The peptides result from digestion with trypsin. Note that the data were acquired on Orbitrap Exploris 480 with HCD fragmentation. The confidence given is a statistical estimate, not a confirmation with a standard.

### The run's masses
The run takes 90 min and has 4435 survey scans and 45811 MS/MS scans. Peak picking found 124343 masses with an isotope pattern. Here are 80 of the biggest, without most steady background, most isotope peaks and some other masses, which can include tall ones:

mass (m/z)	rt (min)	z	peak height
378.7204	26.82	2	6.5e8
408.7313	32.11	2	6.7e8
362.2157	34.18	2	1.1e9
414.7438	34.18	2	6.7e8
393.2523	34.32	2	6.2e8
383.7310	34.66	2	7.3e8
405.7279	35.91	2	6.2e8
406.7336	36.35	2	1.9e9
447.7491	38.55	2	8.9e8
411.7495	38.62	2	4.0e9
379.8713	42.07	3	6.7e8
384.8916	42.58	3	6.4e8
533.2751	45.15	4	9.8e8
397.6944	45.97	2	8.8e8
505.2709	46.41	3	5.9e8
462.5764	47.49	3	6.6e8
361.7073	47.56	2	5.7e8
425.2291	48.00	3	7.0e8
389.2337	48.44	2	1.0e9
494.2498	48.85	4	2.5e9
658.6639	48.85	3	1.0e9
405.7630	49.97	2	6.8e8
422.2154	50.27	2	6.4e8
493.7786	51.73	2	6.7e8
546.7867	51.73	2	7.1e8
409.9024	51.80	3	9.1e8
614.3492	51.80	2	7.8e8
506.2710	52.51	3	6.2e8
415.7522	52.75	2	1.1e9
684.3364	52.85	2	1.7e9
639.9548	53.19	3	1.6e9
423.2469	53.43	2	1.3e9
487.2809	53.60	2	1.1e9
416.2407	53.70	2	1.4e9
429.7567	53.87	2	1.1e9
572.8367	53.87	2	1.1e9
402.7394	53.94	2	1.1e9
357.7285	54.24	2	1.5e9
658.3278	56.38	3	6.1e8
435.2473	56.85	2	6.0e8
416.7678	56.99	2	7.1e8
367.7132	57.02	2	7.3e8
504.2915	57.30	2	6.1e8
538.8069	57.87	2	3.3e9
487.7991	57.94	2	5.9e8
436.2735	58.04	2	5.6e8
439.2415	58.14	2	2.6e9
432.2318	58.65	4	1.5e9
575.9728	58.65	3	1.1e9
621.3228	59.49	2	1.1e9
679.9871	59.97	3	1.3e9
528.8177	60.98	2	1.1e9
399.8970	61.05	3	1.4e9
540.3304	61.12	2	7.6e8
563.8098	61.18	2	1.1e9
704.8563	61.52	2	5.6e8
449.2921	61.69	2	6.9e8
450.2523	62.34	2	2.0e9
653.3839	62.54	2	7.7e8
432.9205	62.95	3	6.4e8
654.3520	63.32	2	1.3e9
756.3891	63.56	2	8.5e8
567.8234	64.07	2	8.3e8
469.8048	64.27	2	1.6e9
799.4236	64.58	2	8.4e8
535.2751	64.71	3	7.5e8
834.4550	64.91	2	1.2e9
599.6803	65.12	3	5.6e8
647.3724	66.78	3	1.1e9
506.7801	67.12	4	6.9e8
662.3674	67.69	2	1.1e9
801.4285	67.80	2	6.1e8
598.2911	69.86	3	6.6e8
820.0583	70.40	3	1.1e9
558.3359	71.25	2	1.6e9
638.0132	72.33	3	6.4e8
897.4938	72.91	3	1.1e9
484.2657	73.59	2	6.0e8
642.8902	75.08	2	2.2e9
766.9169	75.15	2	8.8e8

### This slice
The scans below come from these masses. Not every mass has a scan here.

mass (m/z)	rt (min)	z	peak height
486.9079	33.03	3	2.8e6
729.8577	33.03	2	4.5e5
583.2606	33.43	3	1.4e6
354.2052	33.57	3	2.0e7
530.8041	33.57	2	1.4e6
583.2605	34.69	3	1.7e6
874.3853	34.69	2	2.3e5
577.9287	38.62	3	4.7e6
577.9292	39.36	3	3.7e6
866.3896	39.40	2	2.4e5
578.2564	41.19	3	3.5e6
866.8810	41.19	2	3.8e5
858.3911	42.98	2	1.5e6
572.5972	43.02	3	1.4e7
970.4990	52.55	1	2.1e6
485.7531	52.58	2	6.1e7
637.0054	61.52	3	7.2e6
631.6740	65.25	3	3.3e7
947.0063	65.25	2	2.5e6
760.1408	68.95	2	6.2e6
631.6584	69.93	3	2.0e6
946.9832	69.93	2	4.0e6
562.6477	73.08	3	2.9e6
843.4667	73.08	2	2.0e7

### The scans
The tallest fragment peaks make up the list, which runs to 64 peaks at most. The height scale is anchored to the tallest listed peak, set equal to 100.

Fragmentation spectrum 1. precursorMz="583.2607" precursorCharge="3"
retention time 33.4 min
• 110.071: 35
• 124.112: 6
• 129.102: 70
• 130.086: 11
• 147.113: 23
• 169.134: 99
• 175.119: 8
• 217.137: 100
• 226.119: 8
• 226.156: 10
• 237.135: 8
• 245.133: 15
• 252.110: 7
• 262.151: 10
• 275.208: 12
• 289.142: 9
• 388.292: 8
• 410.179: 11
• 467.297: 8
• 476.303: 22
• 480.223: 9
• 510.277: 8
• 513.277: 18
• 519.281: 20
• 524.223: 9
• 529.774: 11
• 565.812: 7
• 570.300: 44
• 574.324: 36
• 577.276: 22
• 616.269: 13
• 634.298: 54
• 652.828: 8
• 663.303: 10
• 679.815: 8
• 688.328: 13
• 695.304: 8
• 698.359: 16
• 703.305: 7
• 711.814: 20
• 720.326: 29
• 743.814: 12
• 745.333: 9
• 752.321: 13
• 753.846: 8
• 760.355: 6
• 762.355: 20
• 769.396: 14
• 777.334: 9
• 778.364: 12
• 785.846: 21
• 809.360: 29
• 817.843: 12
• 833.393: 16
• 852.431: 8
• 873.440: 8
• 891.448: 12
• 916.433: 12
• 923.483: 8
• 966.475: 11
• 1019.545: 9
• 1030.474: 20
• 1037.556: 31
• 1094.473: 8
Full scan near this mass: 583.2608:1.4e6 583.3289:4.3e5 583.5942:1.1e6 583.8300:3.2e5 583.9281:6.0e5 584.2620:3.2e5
Call: IMNGTHNM[+15.9949]AQGPAM[+15.9949]SR - secure, 99%
Fragment annotation: 110.071: Imm-H; 175.119: y1; 217.137: a2; 226.119: int(GPA); 245.133: b2; 262.151: y2; 289.142: y5++; 410.179: int(NGTH); 480.223: y4; 513.277: y5-CH4SO; 570.300: y6-CH4SO; 577.276: y5; 616.269: y11++; 634.298: y6; 663.303: y13-CH4SO++; 695.304: y13++; 698.359: y7-CH4SO; 720.326: y14-CH4SO++; 743.814: b14++; 745.333: y7-NH3; 752.321: y14++; 762.355: y7; 769.396: y8-CH4SO; 785.846: y15-CH4SO++; 817.843: y15++; 833.393: y8; 916.433: y9-CH4SO; 1030.474: y10-CH4SO; 1094.473: y10

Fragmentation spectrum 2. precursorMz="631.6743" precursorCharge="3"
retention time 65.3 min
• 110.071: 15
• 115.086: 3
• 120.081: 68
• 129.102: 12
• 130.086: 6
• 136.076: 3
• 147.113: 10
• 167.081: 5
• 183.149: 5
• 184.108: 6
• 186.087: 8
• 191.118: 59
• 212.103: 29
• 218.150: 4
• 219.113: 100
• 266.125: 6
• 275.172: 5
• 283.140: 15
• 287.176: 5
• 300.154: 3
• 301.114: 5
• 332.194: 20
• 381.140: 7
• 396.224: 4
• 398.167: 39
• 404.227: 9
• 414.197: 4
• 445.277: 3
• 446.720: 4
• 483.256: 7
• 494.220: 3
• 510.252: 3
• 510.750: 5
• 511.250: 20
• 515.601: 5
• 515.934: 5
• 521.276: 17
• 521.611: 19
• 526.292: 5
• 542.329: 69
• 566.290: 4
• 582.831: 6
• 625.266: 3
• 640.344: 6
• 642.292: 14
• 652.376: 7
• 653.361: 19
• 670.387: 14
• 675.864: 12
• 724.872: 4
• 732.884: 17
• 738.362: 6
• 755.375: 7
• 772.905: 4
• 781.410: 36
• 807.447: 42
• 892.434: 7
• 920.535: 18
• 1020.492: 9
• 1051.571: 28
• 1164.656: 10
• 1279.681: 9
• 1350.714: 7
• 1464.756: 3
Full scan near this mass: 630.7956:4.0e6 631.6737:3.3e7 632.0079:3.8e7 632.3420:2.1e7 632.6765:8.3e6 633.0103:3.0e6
Call: FALPNADIMIHQPLGGAK - secure, 99%
Fragment annotation: 110.071: Imm-H; 120.081: Imm-F; 129.102: y1-H2O; 130.086: y1-NH3; 147.113: y1; 184.108: int(PN-CO); 186.087: int(NA); 191.118: a2; 212.103: int(PN); 218.150: y2; 219.113: b2; 266.125: int(HQ); 275.172: y3; 283.140: int(PNA); 300.154: int(ADI); 301.114: int(NAD); 332.194: b3; 396.224: int(ALPN); 398.167: int(PNAD); 404.227: y8++; 414.197: int(NADI); 445.277: y5; 510.252: int(MIHQ); 511.250: int(PNADI); 521.276: y15+++; 521.611: y15+++ isotope; 526.292: y10++; 542.329: y6; 582.831: y11++; 640.344: y12++; 642.292: int(PNADIM); 653.361: y7-NH3; 670.387: y7; 675.864: y13++; 724.872: b13++; 732.884: y14++; 772.905: b14-NH3++; 781.410: b14++; 807.447: y8; 920.535: y9; 1051.571: y10; 1164.656: y11; 1279.681: y12; 1350.714: y13; 1464.756: y14

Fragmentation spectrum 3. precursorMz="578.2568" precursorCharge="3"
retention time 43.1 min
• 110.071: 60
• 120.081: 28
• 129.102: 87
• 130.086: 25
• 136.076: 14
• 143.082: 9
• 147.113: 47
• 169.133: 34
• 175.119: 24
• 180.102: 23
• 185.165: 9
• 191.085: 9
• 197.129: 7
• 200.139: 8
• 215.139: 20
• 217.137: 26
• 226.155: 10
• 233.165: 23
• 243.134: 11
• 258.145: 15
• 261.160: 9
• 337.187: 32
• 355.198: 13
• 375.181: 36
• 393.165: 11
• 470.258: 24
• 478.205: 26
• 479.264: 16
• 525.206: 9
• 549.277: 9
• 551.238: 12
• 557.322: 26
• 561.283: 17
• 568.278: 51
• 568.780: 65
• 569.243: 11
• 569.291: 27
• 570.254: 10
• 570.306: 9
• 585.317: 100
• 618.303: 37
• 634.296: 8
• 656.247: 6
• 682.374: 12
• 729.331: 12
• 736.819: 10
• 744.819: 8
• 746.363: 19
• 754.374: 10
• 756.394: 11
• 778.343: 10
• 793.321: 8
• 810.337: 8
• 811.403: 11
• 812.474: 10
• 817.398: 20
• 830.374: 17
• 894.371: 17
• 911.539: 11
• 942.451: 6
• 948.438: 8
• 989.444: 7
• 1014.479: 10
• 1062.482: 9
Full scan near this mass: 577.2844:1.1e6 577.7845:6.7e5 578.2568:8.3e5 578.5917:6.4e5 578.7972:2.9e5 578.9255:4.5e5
Call: IM[+15.9949]N[+0.9840]GTHNMAQGPAMSR - probable, 90%
Fragment annotation: 110.071: Imm-H; 175.119: y1; 197.129: b2-CH4SO; 375.181: y3-H2O; 393.165: b7++; 561.283: y5; 618.303: y6; 729.331: y7-NH3; 736.819: y14++; 746.363: y7; 778.343: y15-CH4SO++; 810.337: y15++; 817.398: y8; 948.438: y9; 1062.482: y10

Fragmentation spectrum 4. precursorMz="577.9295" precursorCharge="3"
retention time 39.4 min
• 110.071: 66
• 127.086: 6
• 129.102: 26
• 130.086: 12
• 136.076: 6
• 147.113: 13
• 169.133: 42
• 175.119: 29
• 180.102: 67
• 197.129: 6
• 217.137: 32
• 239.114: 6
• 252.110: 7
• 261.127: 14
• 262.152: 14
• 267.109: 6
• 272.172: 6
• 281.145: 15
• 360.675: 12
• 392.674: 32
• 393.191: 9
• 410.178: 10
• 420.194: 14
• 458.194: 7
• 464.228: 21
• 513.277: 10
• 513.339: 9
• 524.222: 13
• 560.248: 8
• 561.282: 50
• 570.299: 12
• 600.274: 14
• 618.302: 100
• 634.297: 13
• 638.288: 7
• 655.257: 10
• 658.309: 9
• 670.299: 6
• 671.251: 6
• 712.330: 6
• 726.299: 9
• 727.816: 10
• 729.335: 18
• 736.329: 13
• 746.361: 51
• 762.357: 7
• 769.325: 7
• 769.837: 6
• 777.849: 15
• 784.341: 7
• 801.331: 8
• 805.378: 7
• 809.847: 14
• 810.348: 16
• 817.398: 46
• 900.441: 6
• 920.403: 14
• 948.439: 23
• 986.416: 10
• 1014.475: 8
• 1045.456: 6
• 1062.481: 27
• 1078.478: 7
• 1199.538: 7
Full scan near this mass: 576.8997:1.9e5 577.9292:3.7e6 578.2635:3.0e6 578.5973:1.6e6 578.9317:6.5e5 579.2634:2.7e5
Relative to scan 1, the neutral mass is about 15.99 Da lighter. Shared peaks include scan 1's y1 and y2. Moved by the same mass, divided by the ion's charge: that scan's y4 to 464.228, y5 to 561.282, y5++ to 281.145, y6 to 618.302, y7 to 746.361.
Call: IM[+15.9949]NGTHNMAQGPAMSR - secure, 99%
Fragment annotation: 110.071: Imm-H; 175.119: y1; 197.129: b2-CH4SO; 239.114: int(TH); 252.110: int(HN); 261.127: b2; 262.152: y2; 281.145: y5++; 392.674: b7++; 393.191: y3; 410.178: int(NGTH); 458.194: b8++; 464.228: y4; 561.282: y5; 600.274: y11++; 618.302: y6; 670.299: b6; 727.816: y14-NH3++; 729.335: y7-NH3; 736.329: y14++; 746.361: y7; 777.849: y15-CH4SO++; 784.341: b7; 801.331: y15-NH3++; 809.847: y15++; 810.348: y15++ isotope; 817.398: y8; 948.439: y9; 986.416: b9; 1045.456: y10-NH3; 1062.481: y10; 1199.538: y11

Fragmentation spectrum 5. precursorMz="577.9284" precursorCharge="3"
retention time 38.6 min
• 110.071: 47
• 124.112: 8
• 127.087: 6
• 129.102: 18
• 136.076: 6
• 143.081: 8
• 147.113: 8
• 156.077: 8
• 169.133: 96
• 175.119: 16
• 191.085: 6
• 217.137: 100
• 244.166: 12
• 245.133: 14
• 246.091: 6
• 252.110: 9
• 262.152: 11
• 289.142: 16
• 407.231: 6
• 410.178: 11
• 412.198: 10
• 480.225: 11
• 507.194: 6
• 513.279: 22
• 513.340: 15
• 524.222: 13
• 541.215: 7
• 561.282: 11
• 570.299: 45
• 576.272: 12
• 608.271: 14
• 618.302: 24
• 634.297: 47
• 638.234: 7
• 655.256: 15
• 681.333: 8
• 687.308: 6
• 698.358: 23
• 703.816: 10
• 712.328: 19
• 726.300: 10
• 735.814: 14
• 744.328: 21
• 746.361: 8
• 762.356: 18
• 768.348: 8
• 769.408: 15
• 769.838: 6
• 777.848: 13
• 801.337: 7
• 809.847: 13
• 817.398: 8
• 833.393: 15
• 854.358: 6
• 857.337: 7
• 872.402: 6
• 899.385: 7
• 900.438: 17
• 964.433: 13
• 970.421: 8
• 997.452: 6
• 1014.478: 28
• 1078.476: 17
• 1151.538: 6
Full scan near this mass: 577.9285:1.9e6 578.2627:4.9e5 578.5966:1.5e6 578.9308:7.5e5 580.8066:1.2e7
The same precursor as scan 4. A modification may sit on another residue here, which would move the fragments between the two sites. The peaks in common include scan 4's y1, y2 and y15++.
Call: IMNGTHNMAQGPAM[+15.9949]SR - secure, 99%
Fragment annotation: 110.071: Imm-H; 175.119: y1; 217.137: a2; 245.133: b2; 246.091: int(MN); 252.110: int(HN); 262.152: y2; 289.142: y5++; 410.178: int(NGTH); 480.225: y4; 513.279: y5-CH4SO; 570.299: y6-CH4SO; 576.272: y11-CH4SO++; 608.271: y11++; 634.297: y6; 687.308: y13++; 698.358: y7-CH4SO; 712.328: y14-CH4SO++; 735.814: b14++; 744.328: y14++; 762.356: y7; 768.348: b7; 777.848: y15-CH4SO++; 801.337: y15-NH3++; 809.847: y15++; 833.393: y8; 899.385: b8; 900.438: y9-CH4SO; 964.433: y9; 970.421: b9; 1014.478: y10-CH4SO; 1078.476: y10; 1151.538: y11-CH4SO

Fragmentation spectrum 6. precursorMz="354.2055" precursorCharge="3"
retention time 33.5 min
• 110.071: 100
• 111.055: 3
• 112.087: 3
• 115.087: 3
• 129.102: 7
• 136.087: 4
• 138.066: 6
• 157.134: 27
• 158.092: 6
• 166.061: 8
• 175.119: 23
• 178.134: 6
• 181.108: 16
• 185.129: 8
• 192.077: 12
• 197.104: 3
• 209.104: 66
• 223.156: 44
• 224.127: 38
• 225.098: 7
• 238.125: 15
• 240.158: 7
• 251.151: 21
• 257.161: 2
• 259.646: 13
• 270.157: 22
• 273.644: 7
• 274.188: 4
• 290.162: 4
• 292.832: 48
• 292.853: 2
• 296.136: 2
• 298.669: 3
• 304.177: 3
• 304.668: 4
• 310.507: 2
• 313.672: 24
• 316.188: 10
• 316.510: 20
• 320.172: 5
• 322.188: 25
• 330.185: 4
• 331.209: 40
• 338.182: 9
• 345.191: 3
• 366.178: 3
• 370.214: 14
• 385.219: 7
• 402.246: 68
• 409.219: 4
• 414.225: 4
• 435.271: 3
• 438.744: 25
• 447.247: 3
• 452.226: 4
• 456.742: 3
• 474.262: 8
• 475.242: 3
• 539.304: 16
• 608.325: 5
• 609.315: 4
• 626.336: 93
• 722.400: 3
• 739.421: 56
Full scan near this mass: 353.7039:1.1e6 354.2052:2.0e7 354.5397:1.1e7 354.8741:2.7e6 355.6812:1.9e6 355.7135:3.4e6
Call: LAHISHAGVR - secure, 99%
Fragment annotation: 110.071: Imm-H; 112.087: Imm-R-NH3; 157.134: a2; 158.092: y1-NH3; 175.119: y1; 181.108: int(AH-CO); 185.129: b2; 197.104: int(SH-CO); 209.104: int(AH); 223.156: int(HI-CO); 225.098: int(SH); 251.151: int(HI); 257.161: y2-NH3; 270.157: y5++; 274.188: y2; 292.832: y8+++; 296.136: int(SHA); 304.177: b3-H2O; 304.668: y6-H2O++; 313.672: y6++; 316.510: y9+++; 320.172: int(HIS-H2O); 322.188: b3; 330.185: b6++; 331.209: y3; 338.182: int(HIS); 370.214: y7++; 385.219: y4-NH3; 402.246: y4; 409.219: int(AHIS); 435.271: b4; 438.744: y8++; 474.262: y9++; 475.242: int(HISH); 539.304: y5; 608.325: y6-H2O; 609.315: y6-NH3; 626.336: y6; 722.400: y7-NH3; 739.421: y7

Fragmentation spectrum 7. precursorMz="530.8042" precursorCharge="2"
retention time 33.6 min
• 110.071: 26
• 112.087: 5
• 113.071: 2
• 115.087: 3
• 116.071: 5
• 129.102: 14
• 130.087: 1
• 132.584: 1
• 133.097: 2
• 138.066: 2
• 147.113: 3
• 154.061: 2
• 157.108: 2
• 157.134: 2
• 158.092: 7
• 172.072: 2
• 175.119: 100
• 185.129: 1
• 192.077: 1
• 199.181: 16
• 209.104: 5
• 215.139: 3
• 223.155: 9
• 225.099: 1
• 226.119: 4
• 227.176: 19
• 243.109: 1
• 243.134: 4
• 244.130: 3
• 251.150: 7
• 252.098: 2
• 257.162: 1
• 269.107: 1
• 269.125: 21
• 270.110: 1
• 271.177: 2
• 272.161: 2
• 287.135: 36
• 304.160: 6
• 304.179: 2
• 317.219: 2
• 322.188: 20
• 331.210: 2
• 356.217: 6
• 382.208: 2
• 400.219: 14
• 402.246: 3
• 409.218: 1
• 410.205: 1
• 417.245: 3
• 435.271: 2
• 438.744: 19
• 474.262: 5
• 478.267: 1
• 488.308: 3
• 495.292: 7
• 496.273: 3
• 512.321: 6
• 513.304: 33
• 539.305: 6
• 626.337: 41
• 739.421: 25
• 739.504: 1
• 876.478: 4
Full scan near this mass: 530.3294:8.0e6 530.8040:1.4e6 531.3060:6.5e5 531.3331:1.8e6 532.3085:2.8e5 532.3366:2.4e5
Same neutral mass as scan 6, at another charge and at about the same time. Recurring here: that scan's y1, y3, y4, y5, y6, y7, y8++ and y9++.
Call: LAHISHAGVR - secure, 99%
Fragment annotation: 110.071: Imm-H; 112.087: Imm-R-NH3; 157.108: y1-H2O; 157.134: a2; 158.092: y1-NH3; 175.119: y1; 185.129: b2; 209.104: int(AH); 223.155: int(HI-CO); 225.099: int(SH); 251.150: int(HI); 257.162: y2-NH3; 304.179: b3-H2O; 322.188: b3; 331.210: y3; 402.246: y4; 409.218: int(AHIS); 435.271: b4; 438.744: y8++; 474.262: y9++; 539.305: y5; 626.337: y6; 739.421: y7; 876.478: y8

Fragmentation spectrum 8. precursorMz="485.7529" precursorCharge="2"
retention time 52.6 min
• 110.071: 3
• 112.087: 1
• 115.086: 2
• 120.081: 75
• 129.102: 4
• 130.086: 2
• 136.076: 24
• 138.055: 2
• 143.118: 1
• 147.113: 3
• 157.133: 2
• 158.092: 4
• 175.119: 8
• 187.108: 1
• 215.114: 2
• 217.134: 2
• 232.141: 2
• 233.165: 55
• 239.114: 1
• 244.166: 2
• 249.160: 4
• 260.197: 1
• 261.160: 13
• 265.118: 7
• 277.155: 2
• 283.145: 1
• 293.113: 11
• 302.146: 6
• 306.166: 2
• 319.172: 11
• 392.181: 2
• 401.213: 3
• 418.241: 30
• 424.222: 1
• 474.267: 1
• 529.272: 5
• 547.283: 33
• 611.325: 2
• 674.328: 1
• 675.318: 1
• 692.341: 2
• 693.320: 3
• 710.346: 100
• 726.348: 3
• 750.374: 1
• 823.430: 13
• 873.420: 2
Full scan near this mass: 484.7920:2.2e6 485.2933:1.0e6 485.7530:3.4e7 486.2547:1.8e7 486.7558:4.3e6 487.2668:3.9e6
Call: FLYEVSGR - secure, 99%
Fragment annotation: 112.087: Imm-R-NH3; 120.081: Imm-F; 136.076: Imm-Y; 158.092: y1-NH3; 175.119: y1; 187.108: int(VS); 215.114: y2-NH3; 232.141: y2; 233.165: a2; 249.160: int(LY-CO); 261.160: b2; 265.118: int(YE-CO); 277.155: int(LY); 293.113: int(YE); 302.146: y3-NH3; 319.172: y3; 392.181: int(YEV); 401.213: y4-NH3; 418.241: y4; 424.222: b3; 529.272: y5-H2O; 547.283: y5; 692.341: y6-H2O; 693.320: y6-NH3; 710.346: y6; 823.430: y7

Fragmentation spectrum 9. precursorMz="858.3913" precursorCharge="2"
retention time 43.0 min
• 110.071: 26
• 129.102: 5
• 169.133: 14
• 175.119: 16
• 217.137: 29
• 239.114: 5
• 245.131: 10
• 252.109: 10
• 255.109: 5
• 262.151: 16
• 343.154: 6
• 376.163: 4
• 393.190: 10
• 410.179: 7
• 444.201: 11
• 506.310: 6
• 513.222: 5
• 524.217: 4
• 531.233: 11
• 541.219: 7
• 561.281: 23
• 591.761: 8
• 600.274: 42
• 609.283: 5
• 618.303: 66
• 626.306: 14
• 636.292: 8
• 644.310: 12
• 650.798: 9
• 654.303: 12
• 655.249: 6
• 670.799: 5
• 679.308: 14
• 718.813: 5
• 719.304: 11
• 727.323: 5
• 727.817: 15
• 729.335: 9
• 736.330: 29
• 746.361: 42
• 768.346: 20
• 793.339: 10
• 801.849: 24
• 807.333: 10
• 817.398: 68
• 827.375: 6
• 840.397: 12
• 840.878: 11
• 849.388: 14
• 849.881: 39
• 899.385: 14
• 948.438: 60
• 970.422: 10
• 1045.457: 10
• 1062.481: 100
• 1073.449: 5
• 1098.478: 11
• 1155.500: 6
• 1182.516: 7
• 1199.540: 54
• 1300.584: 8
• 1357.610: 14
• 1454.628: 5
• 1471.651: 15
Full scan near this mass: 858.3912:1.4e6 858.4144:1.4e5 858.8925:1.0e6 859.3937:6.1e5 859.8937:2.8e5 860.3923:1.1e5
Compared with scan 5, this peptide measures about 16.00 Da lighter. Recurring here: that scan's b2, b7, b8, b9, y1 and y2. Moved by the same mass, divided by the ion's charge: scan 5's b14++ to 727.817, y6 to 618.303, y7 to 746.361, y8 to 817.398, y9 to 948.438.
Call: IMNGTHNMAQGPAMSR - secure, 99%
Fragment annotation: 110.071: Imm-H; 175.119: y1; 217.137: a2; 239.114: int(TH); 245.131: b2; 252.109: int(HN); 262.151: y2; 376.163: y3-NH3; 393.190: y3; 410.179: int(NGTH); 561.281: y5; 591.761: y11-NH3++; 600.274: y11++; 618.303: y6; 626.306: a6; 636.292: b6-H2O; 650.798: y12++; 654.303: b6; 670.799: y13-NH3++; 679.308: y13++; 718.813: b14-H2O++; 719.304: b14-NH3++; 727.323: y14-H2O++; 727.817: b14++; 729.335: y7-NH3; 736.330: y14++; 746.361: y7; 768.346: b7; 793.339: y15-NH3++; 801.849: y15++; 817.398: y8; 849.388: p-H2O++; 849.881: p-NH3++; 899.385: b8; 948.438: y9; 970.422: b9; 1045.457: y10-NH3; 1062.481: y10; 1098.478: b10; 1155.500: b11; 1182.516: y11-NH3; 1199.540: y11; 1300.584: y12; 1357.610: y13; 1454.628: b14; 1471.651: y14

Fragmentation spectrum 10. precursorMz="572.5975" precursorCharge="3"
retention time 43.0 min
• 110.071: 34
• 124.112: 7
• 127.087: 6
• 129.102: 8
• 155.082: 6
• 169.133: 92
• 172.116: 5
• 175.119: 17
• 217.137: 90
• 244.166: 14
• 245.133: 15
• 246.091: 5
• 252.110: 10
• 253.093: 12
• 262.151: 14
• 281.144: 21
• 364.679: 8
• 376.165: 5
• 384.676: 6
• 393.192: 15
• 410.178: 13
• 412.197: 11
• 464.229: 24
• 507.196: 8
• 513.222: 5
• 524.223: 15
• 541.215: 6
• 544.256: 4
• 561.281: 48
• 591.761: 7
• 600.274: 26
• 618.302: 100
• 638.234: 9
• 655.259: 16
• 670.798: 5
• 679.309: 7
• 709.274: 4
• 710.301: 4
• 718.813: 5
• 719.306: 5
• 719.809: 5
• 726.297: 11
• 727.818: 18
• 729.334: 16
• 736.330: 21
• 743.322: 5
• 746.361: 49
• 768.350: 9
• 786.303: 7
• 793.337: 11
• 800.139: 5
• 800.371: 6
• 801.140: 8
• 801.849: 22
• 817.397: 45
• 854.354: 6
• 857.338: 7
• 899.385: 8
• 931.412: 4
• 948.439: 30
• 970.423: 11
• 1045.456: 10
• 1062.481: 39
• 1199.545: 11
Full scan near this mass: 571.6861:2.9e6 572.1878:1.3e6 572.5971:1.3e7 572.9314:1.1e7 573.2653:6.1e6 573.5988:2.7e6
Same neutral mass as scan 9, in a different charge state and at about the same time. Shared peaks include that scan's y8, y9, y10, y11, y11++, y13++, y14++ and y15++.
Call: IMNGTHNMAQGPAMSR - secure, 99%
Fragment annotation: 110.071: Imm-H; 127.087: int(GP-CO); 155.082: int(GP); 175.119: y1; 217.137: a2; 245.133: b2; 246.091: int(MN); 252.110: int(HN); 262.151: y2; 281.144: y5++; 364.679: y7-H2O++; 376.165: y3-NH3; 384.676: b7++; 393.192: y3; 410.178: int(NGTH); 464.229: y4; 544.256: y5-NH3; 561.281: y5; 591.761: y11-NH3++; 600.274: y11++; 618.302: y6; 670.798: y13-NH3++; 679.309: y13++; 718.813: b14-H2O++; 719.306: b14-NH3++; 719.809: b14-NH3++ isotope; 727.818: b14++; 729.334: y7-NH3; 736.330: y14++; 746.361: y7; 768.350: b7; 793.337: y15-NH3++; 800.371: y8-NH3; 801.849: y15++; 817.397: y8; 899.385: b8; 931.412: y9-NH3; 948.439: y9; 970.423: b9; 1045.456: y10-NH3; 1062.481: y10; 1199.545: y11

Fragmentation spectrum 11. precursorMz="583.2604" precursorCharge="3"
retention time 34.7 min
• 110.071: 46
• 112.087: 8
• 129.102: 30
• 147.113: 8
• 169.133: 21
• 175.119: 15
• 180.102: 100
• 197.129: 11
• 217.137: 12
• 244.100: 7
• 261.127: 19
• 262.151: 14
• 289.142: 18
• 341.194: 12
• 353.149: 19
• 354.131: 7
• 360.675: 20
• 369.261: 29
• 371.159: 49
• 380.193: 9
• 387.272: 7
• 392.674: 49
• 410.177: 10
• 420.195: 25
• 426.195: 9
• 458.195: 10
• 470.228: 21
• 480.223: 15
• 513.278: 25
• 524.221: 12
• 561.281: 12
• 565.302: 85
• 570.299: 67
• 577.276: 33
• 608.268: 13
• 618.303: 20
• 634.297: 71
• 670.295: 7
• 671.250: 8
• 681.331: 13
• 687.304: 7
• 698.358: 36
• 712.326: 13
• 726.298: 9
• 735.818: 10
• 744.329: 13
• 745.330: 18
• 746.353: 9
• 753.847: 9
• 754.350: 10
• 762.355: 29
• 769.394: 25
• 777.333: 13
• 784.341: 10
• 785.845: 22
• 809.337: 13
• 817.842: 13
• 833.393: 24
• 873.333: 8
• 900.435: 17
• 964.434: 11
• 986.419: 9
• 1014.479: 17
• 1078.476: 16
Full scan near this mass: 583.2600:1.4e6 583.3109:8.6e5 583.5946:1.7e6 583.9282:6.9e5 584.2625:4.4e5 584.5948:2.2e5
The same precursor as scan 1. A modification may sit on another residue here, which would move the fragments between the two sites. Recurring here: that scan's y2, y4, y5, y5++, y6, y7, y8 and y15++.
Call: IM[+15.9949]NGTHNMAQGPAM[+15.9949]SR - secure, 99%
Fragment annotation: 110.071: Imm-H; 112.087: Imm-R-NH3; 175.119: y1; 197.129: b2-CH4SO; 261.127: b2; 262.151: y2; 289.142: y5++; 392.674: b7++; 410.177: int(NGTH); 458.195: b8++; 480.223: y4; 513.278: y5-CH4SO; 570.299: y6-CH4SO; 577.276: y5; 608.268: y11++; 634.297: y6; 670.295: b6; 687.304: y13++; 698.358: y7-CH4SO; 712.326: y14-CH4SO++; 735.818: y14-NH3++; 744.329: y14++; 745.330: y7-NH3; 762.355: y7; 769.394: y8-CH4SO; 784.341: b7; 785.845: y15-CH4SO++; 809.337: y15-NH3++; 817.842: y15++; 833.393: y8; 900.435: y9-CH4SO; 964.434: y9; 986.419: b9; 1014.479: y10-CH4SO; 1078.476: y10

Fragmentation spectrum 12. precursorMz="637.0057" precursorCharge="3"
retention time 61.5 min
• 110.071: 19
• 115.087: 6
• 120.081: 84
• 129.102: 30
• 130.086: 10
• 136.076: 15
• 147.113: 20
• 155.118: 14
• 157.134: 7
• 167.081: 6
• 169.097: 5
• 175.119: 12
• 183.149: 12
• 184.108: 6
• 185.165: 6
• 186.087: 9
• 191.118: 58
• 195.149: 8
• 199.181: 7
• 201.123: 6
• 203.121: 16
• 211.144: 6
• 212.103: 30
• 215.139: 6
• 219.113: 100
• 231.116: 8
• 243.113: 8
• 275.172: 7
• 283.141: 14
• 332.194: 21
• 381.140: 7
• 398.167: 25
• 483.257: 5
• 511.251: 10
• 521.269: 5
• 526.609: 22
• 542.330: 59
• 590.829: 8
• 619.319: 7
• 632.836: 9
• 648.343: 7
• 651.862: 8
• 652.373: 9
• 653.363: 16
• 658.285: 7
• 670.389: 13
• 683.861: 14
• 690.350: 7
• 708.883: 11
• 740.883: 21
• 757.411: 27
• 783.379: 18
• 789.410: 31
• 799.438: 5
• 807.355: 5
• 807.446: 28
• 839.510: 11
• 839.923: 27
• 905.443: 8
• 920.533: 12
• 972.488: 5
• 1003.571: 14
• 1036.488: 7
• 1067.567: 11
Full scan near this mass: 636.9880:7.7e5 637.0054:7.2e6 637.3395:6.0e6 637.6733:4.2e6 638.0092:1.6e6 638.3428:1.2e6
Relative to scan 2, the neutral mass is about 15.99 Da heavier. Shared peaks include that scan's b2, b3, y1, y3, y6, y7, y8 and y9. Shifted by that mass, divided by the ion's charge: that scan's b14++ to 789.410, y10 to 1067.567, y11++ to 590.829, y12++ to 648.343, y13++ to 683.861.
Call: FALPNADIM[+15.9949]IHQPLGGAK - secure, 99%
Fragment annotation: 110.071: Imm-H; 120.081: Imm-F; 129.102: y1-H2O; 130.086: y1-NH3; 147.113: y1; 183.149: int(LP-CO); 184.108: int(PN-CO); 186.087: int(NA); 191.118: a2; 201.123: y2-NH3; 211.144: int(LP); 212.103: int(PN); 219.113: b2; 275.172: y3; 283.141: int(PNA); 332.194: b3; 398.167: int(PNAD); 511.251: int(PNADI); 526.609: y15+++; 542.330: y6; 590.829: y11++; 648.343: y12++; 651.862: y13-CH4SO++; 653.363: y7-NH3; 658.285: int(PNADIM[+15.9949]); 670.389: y7; 683.861: y13++; 708.883: y14-CH4SO++; 740.883: y14++; 789.410: b14++; 807.446: y8; 920.533: y9; 1003.571: y10-CH4SO; 1067.567: y10

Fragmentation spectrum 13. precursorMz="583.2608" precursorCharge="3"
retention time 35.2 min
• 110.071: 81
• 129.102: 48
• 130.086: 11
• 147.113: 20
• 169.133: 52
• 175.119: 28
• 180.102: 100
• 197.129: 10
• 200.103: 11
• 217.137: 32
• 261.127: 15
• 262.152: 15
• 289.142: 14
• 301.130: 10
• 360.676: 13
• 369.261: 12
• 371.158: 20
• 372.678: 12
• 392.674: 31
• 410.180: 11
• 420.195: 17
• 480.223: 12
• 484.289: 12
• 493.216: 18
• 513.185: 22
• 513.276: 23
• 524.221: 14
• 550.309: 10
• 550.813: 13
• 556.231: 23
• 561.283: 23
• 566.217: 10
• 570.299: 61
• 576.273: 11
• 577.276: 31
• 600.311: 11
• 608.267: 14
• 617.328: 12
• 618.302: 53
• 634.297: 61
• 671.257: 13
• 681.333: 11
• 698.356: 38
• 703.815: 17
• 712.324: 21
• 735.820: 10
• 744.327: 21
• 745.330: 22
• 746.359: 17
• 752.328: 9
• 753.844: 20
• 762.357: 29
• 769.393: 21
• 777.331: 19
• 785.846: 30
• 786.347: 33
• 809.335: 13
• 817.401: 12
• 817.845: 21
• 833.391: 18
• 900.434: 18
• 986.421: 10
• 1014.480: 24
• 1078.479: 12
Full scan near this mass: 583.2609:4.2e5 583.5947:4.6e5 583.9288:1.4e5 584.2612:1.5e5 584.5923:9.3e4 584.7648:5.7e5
The same precursor as scan 1, but 2 min later. A modification may sit on another residue here, which would move the fragments between the two sites. The peaks in common include that scan's y2, y4, y5, y5++, y6, y7, y8 and y15++.
Call: IM[+15.9949]NGTHNMAQGPAM[+15.9949]SR - secure, 99%
Fragment annotation: 110.071: Imm-H; 175.119: y1; 197.129: b2-CH4SO; 261.127: b2; 262.152: y2; 289.142: y5++; 372.678: y7-H2O++; 392.674: b7++; 410.180: int(NGTH); 480.223: y4; 513.276: y5-CH4SO; 570.299: y6-CH4SO; 576.273: y11-CH4SO++; 577.276: y5; 608.267: y11++; 634.297: y6; 698.356: y7-CH4SO; 712.324: y14-CH4SO++; 735.820: y14-NH3++; 744.327: y14++; 745.330: y7-NH3; 762.357: y7; 769.393: y8-CH4SO; 785.846: y15-CH4SO++; 786.347: y15-CH4SO++ isotope; 809.335: y15-NH3++; 817.845: y15++; 833.391: y8; 900.434: y9-CH4SO; 986.421: b9; 1014.480: y10-CH4SO; 1078.479: y10

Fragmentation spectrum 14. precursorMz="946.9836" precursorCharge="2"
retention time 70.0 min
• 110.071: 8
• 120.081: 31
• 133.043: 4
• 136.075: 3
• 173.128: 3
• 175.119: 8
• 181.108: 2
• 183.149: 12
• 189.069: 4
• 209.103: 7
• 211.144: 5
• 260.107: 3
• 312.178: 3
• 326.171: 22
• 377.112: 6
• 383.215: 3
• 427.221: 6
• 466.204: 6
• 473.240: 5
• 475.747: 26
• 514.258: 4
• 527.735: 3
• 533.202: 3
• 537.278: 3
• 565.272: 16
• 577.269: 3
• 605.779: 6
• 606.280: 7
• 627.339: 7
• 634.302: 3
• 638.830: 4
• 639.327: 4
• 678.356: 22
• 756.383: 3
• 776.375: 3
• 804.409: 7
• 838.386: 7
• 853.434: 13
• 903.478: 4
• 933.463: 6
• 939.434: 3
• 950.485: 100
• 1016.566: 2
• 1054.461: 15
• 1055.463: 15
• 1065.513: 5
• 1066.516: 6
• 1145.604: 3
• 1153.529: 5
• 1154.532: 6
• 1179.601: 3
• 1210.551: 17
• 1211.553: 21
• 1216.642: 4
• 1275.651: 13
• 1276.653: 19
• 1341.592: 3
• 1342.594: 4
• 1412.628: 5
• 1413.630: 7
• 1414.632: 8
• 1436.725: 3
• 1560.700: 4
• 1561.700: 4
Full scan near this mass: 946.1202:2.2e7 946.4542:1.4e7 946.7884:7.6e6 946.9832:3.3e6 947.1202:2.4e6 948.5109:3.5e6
Call: SLQQGYAELVGLADDSVK - probable, 90%
Fragment annotation: 136.075: Imm-Y; 173.128: a2; 514.258: b5; 634.302: y6; 804.409: y8; 903.478: y9; 1016.566: y10; 1145.604: y11; 1216.642: y12; 1436.725: y14

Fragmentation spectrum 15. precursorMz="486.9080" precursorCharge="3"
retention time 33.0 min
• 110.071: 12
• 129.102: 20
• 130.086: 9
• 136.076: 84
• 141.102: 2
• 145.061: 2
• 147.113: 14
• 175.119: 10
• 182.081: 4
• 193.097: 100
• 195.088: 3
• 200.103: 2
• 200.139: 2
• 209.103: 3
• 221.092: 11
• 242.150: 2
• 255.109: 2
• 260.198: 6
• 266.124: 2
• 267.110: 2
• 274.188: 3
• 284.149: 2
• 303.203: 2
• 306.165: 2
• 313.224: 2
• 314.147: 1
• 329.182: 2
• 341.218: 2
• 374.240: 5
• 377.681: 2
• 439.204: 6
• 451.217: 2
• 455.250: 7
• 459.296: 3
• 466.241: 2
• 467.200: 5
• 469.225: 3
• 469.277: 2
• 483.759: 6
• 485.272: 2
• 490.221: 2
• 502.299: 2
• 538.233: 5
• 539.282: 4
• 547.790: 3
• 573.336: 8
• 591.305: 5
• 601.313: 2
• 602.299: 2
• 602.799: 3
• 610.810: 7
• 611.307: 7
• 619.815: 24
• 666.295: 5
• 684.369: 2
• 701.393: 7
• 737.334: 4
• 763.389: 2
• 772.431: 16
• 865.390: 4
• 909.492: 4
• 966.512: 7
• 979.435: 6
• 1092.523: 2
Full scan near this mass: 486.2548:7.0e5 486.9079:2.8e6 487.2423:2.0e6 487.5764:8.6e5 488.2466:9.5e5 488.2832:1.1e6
Call: GYGSQGHAQAQNLK - secure, 99%
Fragment annotation: 110.071: Imm-H; 129.102: y1-H2O; 130.086: y1-NH3; 136.076: Imm-Y; 145.061: int(GS); 147.113: y1; 193.097: a2; 195.088: int(GH); 200.103: int(AQ); 209.103: int(HA); 221.092: b2; 260.198: y2; 266.124: int(GHA); 314.147: int(AQN); 374.240: y3; 455.250: y8++; 483.759: y9++; 485.272: y4-NH3; 502.299: y4; 547.790: y10++; 573.336: y5; 591.305: y11++; 610.810: y12-H2O++; 611.307: y12-NH3++; 619.815: y12++; 684.369: y6-NH3; 701.393: y6; 772.431: y7; 909.492: y8; 966.512: y9

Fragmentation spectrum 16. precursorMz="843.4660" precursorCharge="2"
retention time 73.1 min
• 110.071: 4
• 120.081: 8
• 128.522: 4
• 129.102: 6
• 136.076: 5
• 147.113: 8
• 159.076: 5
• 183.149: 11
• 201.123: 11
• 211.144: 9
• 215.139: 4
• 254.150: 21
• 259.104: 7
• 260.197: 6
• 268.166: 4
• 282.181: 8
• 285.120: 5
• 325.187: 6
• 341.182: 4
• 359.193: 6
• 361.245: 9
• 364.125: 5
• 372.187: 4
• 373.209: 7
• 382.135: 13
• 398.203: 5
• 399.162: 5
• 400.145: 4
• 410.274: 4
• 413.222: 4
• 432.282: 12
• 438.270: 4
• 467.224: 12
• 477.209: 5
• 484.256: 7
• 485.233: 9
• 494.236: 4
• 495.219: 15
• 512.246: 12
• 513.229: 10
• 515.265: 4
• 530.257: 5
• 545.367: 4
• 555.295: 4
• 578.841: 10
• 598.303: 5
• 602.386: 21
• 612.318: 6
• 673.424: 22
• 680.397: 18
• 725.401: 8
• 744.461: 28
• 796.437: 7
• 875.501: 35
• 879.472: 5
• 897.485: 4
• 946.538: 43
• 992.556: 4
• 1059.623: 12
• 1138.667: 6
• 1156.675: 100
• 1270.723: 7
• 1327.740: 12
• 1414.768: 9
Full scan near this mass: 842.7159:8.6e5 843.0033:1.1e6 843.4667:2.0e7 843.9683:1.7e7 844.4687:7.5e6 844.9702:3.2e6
Call: GTLSGNPLAMAAGLATLK - secure, 99%
Fragment annotation: 129.102: y1-H2O; 147.113: y1; 159.076: b2; 183.149: int(PL-CO); 201.123: int(LS); 211.144: int(PL); 215.139: int(TL); 254.150: b3-H2O; 259.104: int(SGN); 260.197: y2; 282.181: int(PLA); 325.187: int(NPL); 341.182: b4-H2O; 359.193: b4; 361.245: y3; 372.187: int(LSGN); 398.203: b5-H2O; 413.222: int(PLAM); 432.282: y4; 484.256: int(PLAMA); 512.246: b6-H2O; 513.229: b6-NH3; 530.257: b6; 545.367: y5; 555.295: int(PLAMAA); 578.841: y12++; 602.386: y6; 673.424: y7; 744.461: y8; 875.501: y9; 946.538: y10; 1059.623: y11; 1138.667: y12-H2O; 1156.675: y12; 1270.723: y13; 1327.740: y14; 1414.768: y15

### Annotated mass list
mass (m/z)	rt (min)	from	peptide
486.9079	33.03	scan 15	GYGSQGHAQAQNLK
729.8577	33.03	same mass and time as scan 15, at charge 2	GYGSQGHAQAQNLK
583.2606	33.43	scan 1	IMNGTHNM[+15.9949]AQGPAM[+15.9949]SR
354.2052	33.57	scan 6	LAHISHAGVR
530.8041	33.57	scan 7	LAHISHAGVR
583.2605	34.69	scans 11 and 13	IM[+15.9949]NGTHNMAQGPAM[+15.9949]SR
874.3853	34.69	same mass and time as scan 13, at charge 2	IM[+15.9949]NGTHNMAQGPAM[+15.9949]SR
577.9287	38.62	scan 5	IMNGTHNMAQGPAM[+15.9949]SR
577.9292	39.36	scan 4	IM[+15.9949]NGTHNMAQGPAMSR
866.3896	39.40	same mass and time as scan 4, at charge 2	IM[+15.9949]NGTHNMAQGPAMSR
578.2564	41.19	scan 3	IM[+15.9949]N[+0.9840]GTHNMAQGPAMSR
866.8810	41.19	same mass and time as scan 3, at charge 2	IM[+15.9949]N[+0.9840]GTHNMAQGPAMSR
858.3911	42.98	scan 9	IMNGTHNMAQGPAMSR
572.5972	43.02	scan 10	IMNGTHNMAQGPAMSR
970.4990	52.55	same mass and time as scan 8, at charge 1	FLYEVSGR
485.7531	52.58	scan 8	FLYEVSGR
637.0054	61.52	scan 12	FALPNADIM[+15.9949]IHQPLGGAK
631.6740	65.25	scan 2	FALPNADIMIHQPLGGAK
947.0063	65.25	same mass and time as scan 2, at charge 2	FALPNADIMIHQPLGGAK
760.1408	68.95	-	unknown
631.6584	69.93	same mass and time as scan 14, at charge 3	SLQQGYAELVGLADDSVK
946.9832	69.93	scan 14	SLQQGYAELVGLADDSVK
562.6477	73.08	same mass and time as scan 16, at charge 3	GTLSGNPLAMAAGLATLK
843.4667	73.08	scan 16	GTLSGNPLAMAAGLATLK